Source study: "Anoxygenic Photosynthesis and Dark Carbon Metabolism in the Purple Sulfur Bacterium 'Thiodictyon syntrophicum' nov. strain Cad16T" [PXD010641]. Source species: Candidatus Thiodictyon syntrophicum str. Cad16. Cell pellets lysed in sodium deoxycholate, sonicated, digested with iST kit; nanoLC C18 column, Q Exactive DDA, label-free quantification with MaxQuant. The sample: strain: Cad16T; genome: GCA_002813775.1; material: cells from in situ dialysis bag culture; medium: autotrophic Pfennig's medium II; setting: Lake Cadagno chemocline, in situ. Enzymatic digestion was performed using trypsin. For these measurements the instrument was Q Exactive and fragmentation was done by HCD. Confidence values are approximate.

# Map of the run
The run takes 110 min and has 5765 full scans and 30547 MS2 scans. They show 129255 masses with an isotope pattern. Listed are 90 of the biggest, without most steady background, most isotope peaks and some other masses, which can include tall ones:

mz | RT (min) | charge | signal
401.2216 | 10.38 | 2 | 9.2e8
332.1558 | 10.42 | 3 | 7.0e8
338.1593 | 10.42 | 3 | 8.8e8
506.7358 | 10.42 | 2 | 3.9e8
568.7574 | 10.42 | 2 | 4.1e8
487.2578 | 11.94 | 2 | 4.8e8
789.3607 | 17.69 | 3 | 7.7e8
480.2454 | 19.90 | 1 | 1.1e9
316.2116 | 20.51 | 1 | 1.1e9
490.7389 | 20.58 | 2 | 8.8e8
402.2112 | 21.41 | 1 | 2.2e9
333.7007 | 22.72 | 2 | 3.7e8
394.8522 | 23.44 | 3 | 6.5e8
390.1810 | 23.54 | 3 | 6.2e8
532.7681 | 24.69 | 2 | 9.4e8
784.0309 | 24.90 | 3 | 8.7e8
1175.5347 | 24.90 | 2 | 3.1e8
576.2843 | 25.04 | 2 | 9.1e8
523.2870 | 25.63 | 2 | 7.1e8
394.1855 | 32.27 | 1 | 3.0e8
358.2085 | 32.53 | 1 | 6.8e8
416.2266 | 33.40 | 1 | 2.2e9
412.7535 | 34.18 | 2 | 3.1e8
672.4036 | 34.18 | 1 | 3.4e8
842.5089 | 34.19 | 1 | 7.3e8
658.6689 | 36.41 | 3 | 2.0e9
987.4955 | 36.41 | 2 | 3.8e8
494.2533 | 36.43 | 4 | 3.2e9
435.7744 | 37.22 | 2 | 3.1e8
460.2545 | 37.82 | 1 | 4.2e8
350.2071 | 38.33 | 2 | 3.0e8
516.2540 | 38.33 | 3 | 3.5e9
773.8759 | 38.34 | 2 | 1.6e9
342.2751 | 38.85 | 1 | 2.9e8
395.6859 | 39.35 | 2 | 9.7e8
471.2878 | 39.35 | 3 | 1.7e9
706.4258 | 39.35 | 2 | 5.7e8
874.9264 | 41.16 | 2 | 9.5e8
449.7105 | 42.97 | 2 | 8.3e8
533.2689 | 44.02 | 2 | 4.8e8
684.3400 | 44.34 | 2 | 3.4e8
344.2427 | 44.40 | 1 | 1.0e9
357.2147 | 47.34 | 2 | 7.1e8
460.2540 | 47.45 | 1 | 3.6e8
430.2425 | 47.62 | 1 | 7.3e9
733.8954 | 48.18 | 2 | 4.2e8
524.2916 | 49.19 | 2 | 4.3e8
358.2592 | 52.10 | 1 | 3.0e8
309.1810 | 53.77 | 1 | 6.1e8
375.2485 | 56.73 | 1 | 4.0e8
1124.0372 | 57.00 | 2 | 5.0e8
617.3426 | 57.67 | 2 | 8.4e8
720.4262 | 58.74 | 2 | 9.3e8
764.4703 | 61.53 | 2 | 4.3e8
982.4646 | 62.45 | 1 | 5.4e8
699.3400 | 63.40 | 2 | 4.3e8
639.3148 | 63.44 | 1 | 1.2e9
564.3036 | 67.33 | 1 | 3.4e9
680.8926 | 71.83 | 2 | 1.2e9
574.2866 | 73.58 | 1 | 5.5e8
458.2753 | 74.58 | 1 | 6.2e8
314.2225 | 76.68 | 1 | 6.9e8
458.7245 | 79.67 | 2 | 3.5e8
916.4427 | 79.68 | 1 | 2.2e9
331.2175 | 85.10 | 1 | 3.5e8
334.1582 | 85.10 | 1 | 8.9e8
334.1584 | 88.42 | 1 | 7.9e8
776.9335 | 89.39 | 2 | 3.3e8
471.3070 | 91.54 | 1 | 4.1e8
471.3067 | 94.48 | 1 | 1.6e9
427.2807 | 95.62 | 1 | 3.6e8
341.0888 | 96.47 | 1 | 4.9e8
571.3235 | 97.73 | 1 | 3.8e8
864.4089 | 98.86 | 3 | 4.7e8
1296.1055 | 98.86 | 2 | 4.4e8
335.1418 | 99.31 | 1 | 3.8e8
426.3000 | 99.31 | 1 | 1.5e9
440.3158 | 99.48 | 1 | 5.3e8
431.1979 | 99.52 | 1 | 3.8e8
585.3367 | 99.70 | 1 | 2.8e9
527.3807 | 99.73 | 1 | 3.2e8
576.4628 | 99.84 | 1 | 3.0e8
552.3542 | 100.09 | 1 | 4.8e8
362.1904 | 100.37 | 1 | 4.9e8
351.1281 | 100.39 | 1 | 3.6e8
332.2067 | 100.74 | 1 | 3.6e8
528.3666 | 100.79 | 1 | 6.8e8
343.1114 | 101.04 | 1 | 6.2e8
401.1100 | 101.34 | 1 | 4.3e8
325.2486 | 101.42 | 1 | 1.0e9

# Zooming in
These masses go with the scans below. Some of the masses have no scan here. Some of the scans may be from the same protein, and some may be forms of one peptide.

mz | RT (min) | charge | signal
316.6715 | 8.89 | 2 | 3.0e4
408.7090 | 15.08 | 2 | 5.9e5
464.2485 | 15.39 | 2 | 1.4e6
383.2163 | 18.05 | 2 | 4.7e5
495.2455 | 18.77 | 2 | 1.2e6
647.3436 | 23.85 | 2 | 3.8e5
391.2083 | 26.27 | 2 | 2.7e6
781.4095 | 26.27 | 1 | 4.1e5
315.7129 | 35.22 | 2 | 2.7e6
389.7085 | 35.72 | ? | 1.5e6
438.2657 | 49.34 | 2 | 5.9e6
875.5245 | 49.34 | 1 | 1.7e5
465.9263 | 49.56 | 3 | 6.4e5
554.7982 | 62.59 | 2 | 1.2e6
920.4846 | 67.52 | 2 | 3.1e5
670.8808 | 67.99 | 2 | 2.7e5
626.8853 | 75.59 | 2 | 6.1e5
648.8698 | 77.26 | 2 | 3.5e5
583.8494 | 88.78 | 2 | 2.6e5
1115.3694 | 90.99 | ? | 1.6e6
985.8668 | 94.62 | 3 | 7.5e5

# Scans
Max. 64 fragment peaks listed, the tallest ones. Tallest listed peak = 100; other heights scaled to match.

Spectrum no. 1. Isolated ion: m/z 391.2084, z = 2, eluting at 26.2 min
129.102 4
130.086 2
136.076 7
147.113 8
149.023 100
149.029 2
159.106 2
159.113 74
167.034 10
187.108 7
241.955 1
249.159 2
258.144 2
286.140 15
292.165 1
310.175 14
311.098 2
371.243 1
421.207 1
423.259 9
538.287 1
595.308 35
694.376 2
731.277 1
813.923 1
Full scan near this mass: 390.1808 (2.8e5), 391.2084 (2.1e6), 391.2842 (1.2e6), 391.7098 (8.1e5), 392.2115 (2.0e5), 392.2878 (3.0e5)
Possible sequences:
#1 SVGDLYK (0.99)
Source protein: DNA-binding protein (THSYN_11305, A0A2K8U7E3, Candidatus Thiodictyon)
Peak assignments: y1 at 147.113; y2 at 310.175; y3 at 423.259; y4 at 538.287; y5 at 595.308; y6 at 694.376; b2 at 187.108; y1-H2O at 129.102; y1-NH3 at 130.086; y2-H2O at 292.165; a2 at 159.113; int GDL at 286.140; imm(Y) at 136.076

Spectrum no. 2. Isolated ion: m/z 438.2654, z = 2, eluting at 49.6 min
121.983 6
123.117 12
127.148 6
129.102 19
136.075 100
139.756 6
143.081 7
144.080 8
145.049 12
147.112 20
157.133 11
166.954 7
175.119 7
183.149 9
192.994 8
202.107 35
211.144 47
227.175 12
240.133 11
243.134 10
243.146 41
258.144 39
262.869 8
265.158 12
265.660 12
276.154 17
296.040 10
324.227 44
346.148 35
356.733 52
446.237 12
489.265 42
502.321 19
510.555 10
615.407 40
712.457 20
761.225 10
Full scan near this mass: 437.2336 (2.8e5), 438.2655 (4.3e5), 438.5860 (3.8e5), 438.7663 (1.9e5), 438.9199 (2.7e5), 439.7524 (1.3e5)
Possible sequences:
#1 YPLLIEK (0.98)
Source protein: DNA-binding protein (THSYN_11305, A0A2K8U7E3, Candidatus Thiodictyon)
Peak assignments: y1 at 147.112; y2 at 276.154; y4 at 502.321; y5 at 615.407; y6 at 712.457; y6++ at 356.733; y1-H2O at 129.102; y2-H2O at 258.144; int PLL at 324.227; imm(Y) at 136.075

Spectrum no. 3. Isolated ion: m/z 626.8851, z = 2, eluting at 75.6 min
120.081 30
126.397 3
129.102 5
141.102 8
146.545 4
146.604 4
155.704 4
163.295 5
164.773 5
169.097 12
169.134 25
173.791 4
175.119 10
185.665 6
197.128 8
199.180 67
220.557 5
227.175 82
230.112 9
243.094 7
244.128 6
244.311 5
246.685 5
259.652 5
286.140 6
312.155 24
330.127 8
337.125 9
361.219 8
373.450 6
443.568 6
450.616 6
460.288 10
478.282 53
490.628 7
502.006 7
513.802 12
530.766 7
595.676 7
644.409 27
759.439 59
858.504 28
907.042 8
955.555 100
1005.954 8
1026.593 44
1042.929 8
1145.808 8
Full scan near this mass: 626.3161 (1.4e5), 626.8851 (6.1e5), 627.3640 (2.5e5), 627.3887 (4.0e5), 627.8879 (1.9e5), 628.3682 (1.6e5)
Possible sequences:
#1 LLAPVDALVVSR (0.99)
Source protein: Efflux transporter periplasmic adaptor subunit (THSYN_03025, A0A2K8U3B5, Candidatus Thiodictyon)
Peak assignments: y1 at 175.119; y3 at 361.219; y4 at 460.288; y6 at 644.409; y7 at 759.439; y8 at 858.504; y9 at 955.555; y9++ at 478.282; y10 at 1026.593; y10++ at 513.802; b2 at 227.175; a2 at 199.180; int AP-CO at 141.102; int AP at 169.097; int PV-CO at 169.134; int PV at 197.128; int VDA at 286.140; int PVD at 312.155

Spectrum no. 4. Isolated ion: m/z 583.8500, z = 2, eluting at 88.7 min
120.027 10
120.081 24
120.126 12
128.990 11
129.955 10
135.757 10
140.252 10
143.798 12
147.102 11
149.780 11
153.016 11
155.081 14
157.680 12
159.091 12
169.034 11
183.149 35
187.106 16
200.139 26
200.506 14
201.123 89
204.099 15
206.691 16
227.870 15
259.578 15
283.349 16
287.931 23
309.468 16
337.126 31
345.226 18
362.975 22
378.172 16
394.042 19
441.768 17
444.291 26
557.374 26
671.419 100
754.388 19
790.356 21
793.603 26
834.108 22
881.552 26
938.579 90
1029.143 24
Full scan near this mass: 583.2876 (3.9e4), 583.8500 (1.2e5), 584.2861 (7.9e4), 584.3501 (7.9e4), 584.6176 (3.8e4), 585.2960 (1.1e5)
Possible sequences:
#1 DLGPINLVIGR (0.99)
Source protein: ATPase AAA-type core domain-containing protein (THSYN_23985, A0A2K8UDS2, Candidatus Thiodictyon)
Peak assignments: y3 at 345.226; y4 at 444.291; y5 at 557.374; y6 at 671.419; y8 at 881.552; y9 at 938.579; a2 at 201.123

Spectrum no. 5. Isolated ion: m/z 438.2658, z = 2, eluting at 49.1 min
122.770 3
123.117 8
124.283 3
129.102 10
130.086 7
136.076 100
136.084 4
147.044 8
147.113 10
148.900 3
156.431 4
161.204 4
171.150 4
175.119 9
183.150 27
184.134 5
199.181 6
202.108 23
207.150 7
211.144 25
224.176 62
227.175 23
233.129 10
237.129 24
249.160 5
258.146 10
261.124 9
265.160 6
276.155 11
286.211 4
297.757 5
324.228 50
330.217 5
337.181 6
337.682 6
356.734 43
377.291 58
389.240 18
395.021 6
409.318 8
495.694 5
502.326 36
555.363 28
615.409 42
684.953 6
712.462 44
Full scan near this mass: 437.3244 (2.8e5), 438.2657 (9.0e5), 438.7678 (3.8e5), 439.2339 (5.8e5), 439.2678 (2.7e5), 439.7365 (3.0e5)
The same precursor as scan 2. The peaks in common include that scan's y1, y2, y4, y5, y6 and y6++.
Possible sequences:
#1 YPLLIEK (0.99)
Source protein: DNA-binding protein (THSYN_11305, A0A2K8U7E3, Candidatus Thiodictyon)
Peak assignments: y1 at 147.113; y2 at 276.155; y3 at 389.240; y4 at 502.326; y5 at 615.409; y6 at 712.462; y6++ at 356.734; b2 at 261.124; y1-H2O at 129.102; y1-NH3 at 130.086; y2-H2O at 258.146; a2 at 233.129; int PL-CO at 183.150; int LL-CO at 199.181; int PL at 211.144; int LL at 227.175; int PLL at 324.228; imm(Y) at 136.076

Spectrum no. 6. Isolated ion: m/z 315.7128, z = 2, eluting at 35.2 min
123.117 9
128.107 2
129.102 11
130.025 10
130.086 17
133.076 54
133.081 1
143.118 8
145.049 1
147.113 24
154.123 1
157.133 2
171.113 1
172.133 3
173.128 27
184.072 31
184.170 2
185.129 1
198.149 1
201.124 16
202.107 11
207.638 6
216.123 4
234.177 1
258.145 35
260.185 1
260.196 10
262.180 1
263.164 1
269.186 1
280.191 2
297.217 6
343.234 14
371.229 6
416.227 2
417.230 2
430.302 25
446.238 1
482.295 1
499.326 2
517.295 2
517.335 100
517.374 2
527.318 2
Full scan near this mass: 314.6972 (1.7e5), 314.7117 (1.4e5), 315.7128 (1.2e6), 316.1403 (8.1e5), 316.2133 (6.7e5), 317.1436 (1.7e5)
Possible sequences: unknown

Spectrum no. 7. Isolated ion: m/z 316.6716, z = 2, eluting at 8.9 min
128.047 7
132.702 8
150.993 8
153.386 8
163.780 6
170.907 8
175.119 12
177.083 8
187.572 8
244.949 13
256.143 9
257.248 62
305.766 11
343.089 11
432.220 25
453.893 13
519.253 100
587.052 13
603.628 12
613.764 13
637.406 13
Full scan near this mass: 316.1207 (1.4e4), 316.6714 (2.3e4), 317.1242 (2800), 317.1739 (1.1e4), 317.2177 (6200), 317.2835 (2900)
Possible sequences: unknown

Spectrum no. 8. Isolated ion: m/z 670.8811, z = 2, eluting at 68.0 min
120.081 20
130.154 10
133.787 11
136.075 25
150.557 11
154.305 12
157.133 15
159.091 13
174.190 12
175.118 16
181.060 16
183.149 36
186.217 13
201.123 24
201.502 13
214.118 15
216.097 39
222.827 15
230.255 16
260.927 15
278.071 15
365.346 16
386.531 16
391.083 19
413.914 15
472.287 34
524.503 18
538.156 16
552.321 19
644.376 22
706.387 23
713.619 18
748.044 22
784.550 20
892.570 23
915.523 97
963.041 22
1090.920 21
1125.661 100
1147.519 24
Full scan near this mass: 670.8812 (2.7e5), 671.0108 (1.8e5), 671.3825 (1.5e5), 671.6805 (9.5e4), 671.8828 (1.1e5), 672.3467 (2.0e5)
Possible sequences:
#1 SQPLGTLAGEVLR (0.70)
#2 other (0.30)
Source protein: Efflux transporter periplasmic adaptor subunit (THSYN_03025, A0A2K8U3B5, Candidatus Thiodictyon), if the peptide is right
Peak assignments: y1 at 175.118; y6 at 644.376; y9 at 915.523; y11 at 1125.661; b2 at 216.097

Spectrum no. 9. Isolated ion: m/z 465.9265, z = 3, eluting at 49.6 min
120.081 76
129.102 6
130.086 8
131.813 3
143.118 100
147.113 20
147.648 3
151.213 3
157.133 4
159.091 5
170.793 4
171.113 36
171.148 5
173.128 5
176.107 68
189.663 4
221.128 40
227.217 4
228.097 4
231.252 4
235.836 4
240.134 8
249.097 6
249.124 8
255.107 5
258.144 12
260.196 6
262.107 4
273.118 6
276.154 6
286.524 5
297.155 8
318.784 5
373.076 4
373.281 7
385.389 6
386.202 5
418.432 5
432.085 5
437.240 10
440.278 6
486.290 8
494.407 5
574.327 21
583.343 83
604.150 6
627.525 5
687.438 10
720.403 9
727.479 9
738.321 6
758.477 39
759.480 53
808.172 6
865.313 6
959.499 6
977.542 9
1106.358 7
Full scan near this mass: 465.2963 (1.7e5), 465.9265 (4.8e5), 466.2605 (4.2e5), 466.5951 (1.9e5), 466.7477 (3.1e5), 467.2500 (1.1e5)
Possible sequences:
#1 FTGLSLGHPPIEK (0.99)
Source protein: Ion-translocating oxidoreductase complex subunit G (rnfG, A0A2K8UFE3, Candidatus Thiodictyon)
Peak assignments: y1 at 147.113; y2 at 276.154; y4 at 486.290; y5 at 583.343; y6 at 720.403; y9 at 977.542; y11++ at 574.327; b2 at 249.124; y1-H2O at 129.102; y1-NH3 at 130.086; y2-H2O at 258.144; y8-NH3++ at 437.240; a2 at 221.128; imm(F) at 120.081

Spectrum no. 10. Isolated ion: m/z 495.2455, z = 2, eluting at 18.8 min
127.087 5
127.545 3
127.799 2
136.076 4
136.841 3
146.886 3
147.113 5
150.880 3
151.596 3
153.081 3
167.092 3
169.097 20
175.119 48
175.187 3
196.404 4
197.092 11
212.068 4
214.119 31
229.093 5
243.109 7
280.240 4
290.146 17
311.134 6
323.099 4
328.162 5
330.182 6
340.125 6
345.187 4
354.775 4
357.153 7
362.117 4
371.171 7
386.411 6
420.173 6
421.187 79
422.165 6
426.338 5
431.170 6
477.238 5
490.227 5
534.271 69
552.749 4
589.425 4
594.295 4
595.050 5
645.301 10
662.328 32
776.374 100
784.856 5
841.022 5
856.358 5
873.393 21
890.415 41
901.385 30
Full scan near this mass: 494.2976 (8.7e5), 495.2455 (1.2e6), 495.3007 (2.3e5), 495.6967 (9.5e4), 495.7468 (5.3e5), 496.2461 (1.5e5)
Possible sequences:
#1 VNNQIMDR (0.99)
Source protein: DNA-binding protein (THSYN_11305, A0A2K8U7E3, Candidatus Thiodictyon)
Peak assignments: y1 at 175.119; y2 at 290.146; y3 at 421.187; y4 at 534.271; y5 at 662.328; y6 at 776.374; y7 at 890.415; b2 at 214.119; b3 at 328.162; y5-NH3 at 645.301; y7-NH3 at 873.393; b2-NH3 at 197.092; b3-NH3 at 311.134; int NN at 229.093; int NQ at 243.109; int NNQ at 357.153

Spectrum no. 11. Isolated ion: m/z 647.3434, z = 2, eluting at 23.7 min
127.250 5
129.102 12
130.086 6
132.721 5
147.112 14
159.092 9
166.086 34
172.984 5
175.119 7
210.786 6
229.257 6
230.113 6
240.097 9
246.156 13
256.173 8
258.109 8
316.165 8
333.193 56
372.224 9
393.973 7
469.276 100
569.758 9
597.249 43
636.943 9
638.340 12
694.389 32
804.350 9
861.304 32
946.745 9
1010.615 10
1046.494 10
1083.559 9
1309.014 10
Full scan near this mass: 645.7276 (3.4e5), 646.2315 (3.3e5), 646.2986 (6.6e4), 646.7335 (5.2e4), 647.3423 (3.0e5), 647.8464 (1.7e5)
Possible sequences:
#1 QELTQPQPPQK (0.95)
Source protein: Ion-translocating oxidoreductase complex subunit G (rnfG, A0A2K8UFE3, Candidatus Thiodictyon)
Peak assignments: y1 at 147.112; y3 at 372.224; y4 at 469.276; y6 at 694.389; b2 at 258.109; y1-H2O at 129.102; y1-NH3 at 130.086; b2-H2O at 240.097; a2 at 230.113; p-H2O++ at 638.340

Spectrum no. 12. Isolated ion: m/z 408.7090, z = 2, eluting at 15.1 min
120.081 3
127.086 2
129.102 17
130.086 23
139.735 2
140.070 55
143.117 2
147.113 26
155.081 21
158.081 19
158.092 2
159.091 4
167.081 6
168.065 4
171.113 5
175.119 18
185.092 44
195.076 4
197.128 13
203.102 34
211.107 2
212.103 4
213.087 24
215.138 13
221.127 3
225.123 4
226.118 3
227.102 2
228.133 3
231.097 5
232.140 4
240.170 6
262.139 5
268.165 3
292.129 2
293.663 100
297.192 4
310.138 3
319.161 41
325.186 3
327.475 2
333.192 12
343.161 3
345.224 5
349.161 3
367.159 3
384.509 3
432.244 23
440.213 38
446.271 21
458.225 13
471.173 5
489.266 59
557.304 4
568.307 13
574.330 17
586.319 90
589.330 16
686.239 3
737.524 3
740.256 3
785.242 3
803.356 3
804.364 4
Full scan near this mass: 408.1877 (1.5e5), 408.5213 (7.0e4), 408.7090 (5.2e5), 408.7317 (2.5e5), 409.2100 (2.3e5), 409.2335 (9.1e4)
Possible sequences:
#1 ETPGLGDK (0.99)
Source protein: Ion-translocating oxidoreductase complex subunit G (rnfG, A0A2K8UFE3, Candidatus Thiodictyon)
Peak assignments: y1 at 147.113; y2 at 262.139; y3 at 319.161; y4 at 432.244; y5 at 489.266; y6 at 586.319; y6++ at 293.663; b2 at 231.097; y1-H2O at 129.102; y1-NH3 at 130.086; y6-H2O at 568.307; b2-H2O at 213.087; b3-H2O at 310.138; b4-H2O at 367.159; a2 at 203.102; int PG-CO at 127.086; int GL-CO at 143.117; int PG at 155.081; int GL at 171.113; int GLG at 228.133; int PGL at 268.165; int PGLG at 325.186; int GLGD at 343.161; int PGLGD at 440.213

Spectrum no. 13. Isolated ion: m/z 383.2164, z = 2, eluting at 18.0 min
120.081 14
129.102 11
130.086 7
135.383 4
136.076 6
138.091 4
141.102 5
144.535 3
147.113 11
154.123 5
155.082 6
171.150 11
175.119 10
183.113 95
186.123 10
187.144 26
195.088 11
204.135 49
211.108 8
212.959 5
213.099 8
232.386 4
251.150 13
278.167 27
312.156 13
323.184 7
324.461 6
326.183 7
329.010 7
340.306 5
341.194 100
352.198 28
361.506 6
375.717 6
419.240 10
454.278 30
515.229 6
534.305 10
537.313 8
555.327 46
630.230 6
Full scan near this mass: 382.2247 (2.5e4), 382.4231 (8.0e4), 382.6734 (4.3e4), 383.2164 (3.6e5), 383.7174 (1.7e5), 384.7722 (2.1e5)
Possible sequences:
#1 [Gln->pyro-Glu]-QVTLHGK (0.99)
Source protein: DNA-binding protein (THSYN_11305, A0A2K8U7E3, Candidatus Thiodictyon)
Peak assignments: y1 at 147.113; y2 at 204.135; y3 at 341.194; y4 at 454.278; y5 at 555.327; y5++ at 278.167; b2 at 211.108; b3 at 312.156; y1-H2O at 129.102; y1-NH3 at 130.086; y2-H2O at 186.123; y3-H2O at 323.184; y5-H2O at 537.313; a2 at 183.113; int HG at 195.088; int LH at 251.150; int TLH at 352.198

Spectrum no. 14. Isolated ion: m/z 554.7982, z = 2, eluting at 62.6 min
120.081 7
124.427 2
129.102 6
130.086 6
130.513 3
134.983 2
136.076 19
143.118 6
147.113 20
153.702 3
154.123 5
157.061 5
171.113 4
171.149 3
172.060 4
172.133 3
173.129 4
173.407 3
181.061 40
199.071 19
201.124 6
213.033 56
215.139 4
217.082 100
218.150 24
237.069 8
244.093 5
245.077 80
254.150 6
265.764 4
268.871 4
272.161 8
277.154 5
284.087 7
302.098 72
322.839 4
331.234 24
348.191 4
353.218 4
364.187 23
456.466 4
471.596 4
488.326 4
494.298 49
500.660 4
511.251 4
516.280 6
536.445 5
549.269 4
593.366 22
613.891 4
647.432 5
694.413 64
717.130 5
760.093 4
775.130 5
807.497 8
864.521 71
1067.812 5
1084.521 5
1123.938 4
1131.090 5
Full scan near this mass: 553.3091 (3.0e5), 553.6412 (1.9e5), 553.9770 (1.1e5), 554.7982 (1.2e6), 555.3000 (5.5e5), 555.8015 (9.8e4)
Possible sequences:
#1 DEGLTVYLAK (0.99)
Source protein: Ion-translocating oxidoreductase complex subunit G (rnfG, A0A2K8UFE3, Candidatus Thiodictyon)
Peak assignments: y1 at 147.113; y2 at 218.150; y3 at 331.234; y4 at 494.298; y5 at 593.366; y6 at 694.413; y7 at 807.497; y8 at 864.521; b2 at 245.077; b3 at 302.098; y1-H2O at 129.102; y1-NH3 at 130.086; y2-NH3 at 201.124; b3-H2O at 284.087; a2 at 217.082; int GL-CO at 143.118; int GL at 171.113; int LT at 215.139; int GLT-H2O at 254.150; int GLT at 272.161; int YL at 277.154; int YLA at 348.191; int TVY at 364.187; imm(Y) at 136.076

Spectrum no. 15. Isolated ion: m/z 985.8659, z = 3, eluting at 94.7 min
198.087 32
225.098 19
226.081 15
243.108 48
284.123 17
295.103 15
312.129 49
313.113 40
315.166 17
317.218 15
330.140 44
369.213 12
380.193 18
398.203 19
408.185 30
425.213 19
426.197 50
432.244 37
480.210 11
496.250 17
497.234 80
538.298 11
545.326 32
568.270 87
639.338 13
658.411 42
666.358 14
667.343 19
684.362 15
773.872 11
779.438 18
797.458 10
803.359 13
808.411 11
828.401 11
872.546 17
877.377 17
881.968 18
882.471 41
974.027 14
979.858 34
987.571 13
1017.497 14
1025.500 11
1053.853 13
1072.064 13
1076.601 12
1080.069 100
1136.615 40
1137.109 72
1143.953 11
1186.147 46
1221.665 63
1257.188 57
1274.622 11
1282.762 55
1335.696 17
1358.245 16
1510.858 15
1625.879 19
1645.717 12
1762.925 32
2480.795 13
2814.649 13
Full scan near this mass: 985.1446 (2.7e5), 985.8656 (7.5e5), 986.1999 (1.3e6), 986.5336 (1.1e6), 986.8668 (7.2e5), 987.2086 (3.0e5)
Possible sequences:
#1 QNSLAAVIPDAIHDNNPVVDTILLDVAK (0.99)
Source protein: Ion-translocating oxidoreductase complex subunit G (rnfG, A0A2K8UFE3, Candidatus Thiodictyon)
Peak assignments: y3 at 317.218; y4 at 432.244; y5 at 545.326; y6 at 658.411; y8 at 872.546; y9 at 987.571; y12 at 1282.762; y14 at 1510.858; y15 at 1625.879; y16 at 1762.925; y16++ at 881.968; y18++ at 974.027; y20++ at 1080.069; y21++ at 1136.615; y22++ at 1186.147; y23++ at 1221.665; y24++ at 1257.188; b2 at 243.108; b3 at 330.140; b7 at 684.362; b8 at 797.458; b2-H2O at 225.098; b2-NH3 at 226.081; b3-H2O at 312.129; b3-NH3 at 313.113; b4-H2O at 425.213; b4-NH3 at 426.197; b5-H2O at 496.250; b5-NH3 at 497.234; b6-NH3 at 568.270; b7-H2O at 666.358; b7-NH3 at 667.343; b8-H2O at 779.438; b16-H2O++ at 828.401; p-H2O+++ at 979.858; int PDA at 284.123; int NSL at 315.166; y21++ iso1 at 1137.109

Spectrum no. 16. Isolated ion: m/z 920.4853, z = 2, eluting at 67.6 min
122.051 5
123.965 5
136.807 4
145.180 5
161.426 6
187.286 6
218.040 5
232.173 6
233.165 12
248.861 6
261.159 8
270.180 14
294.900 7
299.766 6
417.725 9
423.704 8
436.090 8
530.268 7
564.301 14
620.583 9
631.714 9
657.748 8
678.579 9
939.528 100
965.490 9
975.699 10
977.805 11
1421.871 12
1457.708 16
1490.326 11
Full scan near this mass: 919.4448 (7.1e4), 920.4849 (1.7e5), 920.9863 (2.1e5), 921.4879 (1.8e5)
Possible sequences:
#1 VAVIMDGSQPPITENLR (0.60)
#2 other (0.40)
Source protein: DUF2868 domain-containing protein (THSYN_30990, A0A2K8UIF5, Candidatus Thiodictyon), if the peptide is right
Peak assignments: y8 at 939.528; y13 at 1457.708; b3 at 270.180

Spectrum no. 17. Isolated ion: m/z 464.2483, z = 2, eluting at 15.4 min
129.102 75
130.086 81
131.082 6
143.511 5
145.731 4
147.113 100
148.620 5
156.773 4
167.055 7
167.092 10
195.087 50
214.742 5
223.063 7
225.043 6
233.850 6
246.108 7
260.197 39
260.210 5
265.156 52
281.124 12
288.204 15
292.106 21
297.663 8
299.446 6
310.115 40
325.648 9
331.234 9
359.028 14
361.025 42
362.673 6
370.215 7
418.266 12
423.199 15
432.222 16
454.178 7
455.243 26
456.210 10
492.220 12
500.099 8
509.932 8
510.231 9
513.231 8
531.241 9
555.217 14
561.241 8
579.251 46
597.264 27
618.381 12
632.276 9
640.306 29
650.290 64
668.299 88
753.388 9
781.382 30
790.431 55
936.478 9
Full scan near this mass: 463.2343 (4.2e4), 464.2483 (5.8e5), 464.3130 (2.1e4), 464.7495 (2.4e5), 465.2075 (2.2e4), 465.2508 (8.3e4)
Possible sequences:
#1 HGDLSSALK (0.99)
Source protein: Cytochrome C (THSYN_17280, A0A2K8UAB1, Candidatus Thiodictyon)
Peak assignments: y1 at 147.113; y2 at 260.197; y3 at 331.234; y4 at 418.266; y6 at 618.381; y8 at 790.431; b2 at 195.087; b3 at 310.115; b4 at 423.199; b5 at 510.231; b6 at 597.264; b7 at 668.299; b8 at 781.382; y1-H2O at 129.102; y1-NH3 at 130.086; b3-H2O at 292.106; b5-H2O at 492.220; b6-H2O at 579.251; b7-H2O at 650.290; b7-H2O++ at 325.648; a2 at 167.092; a7 at 640.306; a8 at 753.388; p-H2O++ at 455.243; int SSA at 246.108

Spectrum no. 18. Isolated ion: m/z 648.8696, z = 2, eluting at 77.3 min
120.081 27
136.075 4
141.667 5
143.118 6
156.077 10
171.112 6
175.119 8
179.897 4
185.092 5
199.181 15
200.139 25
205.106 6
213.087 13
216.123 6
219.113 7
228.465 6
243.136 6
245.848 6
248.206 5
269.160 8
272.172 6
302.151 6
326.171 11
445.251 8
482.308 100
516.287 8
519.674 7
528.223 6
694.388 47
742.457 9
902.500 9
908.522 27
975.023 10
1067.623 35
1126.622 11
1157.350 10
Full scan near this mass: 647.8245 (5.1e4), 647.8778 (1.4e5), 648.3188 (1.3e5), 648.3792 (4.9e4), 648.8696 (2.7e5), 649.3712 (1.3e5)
Possible sequences:
#1 VAFATLPDPLPR (0.99)
Source protein: Efflux transporter periplasmic adaptor subunit (THSYN_03025, A0A2K8U3B5, Candidatus Thiodictyon)
Peak assignments: y1 at 175.119; y2 at 272.172; y4 at 482.308; y6 at 694.388; y8 at 908.522; y10 at 1126.622; b2 at 171.112; a2 at 143.118; int PD-CO at 185.092; int PD at 213.087; int AF at 219.113; int LPD at 326.171; imm(F) at 120.081

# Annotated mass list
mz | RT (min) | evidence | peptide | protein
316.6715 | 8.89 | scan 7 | no label | -
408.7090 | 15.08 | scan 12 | ETPGLGDK | rnfG
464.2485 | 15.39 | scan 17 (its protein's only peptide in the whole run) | HGDLSSALK | Cytochrome C (A0A2K8UAB1) (rests on one peptide)
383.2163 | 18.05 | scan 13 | [Gln->pyro-Glu]-QVTLHGK | DNA-binding protein (A0A2K8U7E3)
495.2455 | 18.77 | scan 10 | VNNQIMDR | DNA-binding protein (A0A2K8U7E3)
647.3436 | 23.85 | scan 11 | QELTQPQPPQK | rnfG
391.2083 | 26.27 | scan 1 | SVGDLYK | DNA-binding protein (A0A2K8U7E3)
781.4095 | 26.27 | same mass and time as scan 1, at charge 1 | SVGDLYK | DNA-binding protein (A0A2K8U7E3)
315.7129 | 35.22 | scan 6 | no label | -
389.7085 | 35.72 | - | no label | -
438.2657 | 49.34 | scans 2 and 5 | YPLLIEK | DNA-binding protein (A0A2K8U7E3)
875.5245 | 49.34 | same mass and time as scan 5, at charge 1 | YPLLIEK | DNA-binding protein (A0A2K8U7E3)
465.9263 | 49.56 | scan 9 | FTGLSLGHPPIEK | rnfG
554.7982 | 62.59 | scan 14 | DEGLTVYLAK | rnfG
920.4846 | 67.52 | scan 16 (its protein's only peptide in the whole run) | VAVIMDGSQPPITENLR (uncertain) | DUF2868 domain-containing protein (A0A2K8UIF5), if the peptide is right (rests on one peptide)
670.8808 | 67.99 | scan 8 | SQPLGTLAGEVLR (uncertain) | Efflux transporter periplasmic adaptor subunit (A0A2K8U3B5), if the peptide is right
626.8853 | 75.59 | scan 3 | LLAPVDALVVSR | Efflux transporter periplasmic adaptor subunit (A0A2K8U3B5)
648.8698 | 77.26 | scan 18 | VAFATLPDPLPR | Efflux transporter periplasmic adaptor subunit (A0A2K8U3B5)
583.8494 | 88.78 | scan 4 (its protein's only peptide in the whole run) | DLGPINLVIGR | ATPase AAA-type core domain-containing protein (A0A2K8UDS2) (rests on one peptide)
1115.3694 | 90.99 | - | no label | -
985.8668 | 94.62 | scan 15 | QNSLAAVIPDAIHDNNPVVDTILLDVAK | rnfG

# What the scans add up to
- Scans 1, 2, 5, 10 and 13: 4 peptides of DNA-binding protein (THSYN_11305, A0A2K8U7E3, Candidatus Thiodictyon). These scans cover residues 30-36, 45-51, 55-62 and 113-119 of its 126 residues.
- Scans 3 and 18: 2 peptides of Efflux transporter periplasmic adaptor subunit (THSYN_03025, A0A2K8U3B5, Candidatus Thiodictyon). These scans cover residues 203-214 and 291-302 of its 397 residues. Scan 8 may belong here too.
- Scans 9, 11, 12, 14 and 15: 5 peptides of Ion-translocating oxidoreductase complex subunit G (rnfG, A0A2K8UFE3, Candidatus Thiodictyon). These scans cover residues 44-81, 124-131, 143-155 and 194-204 of its 209 residues.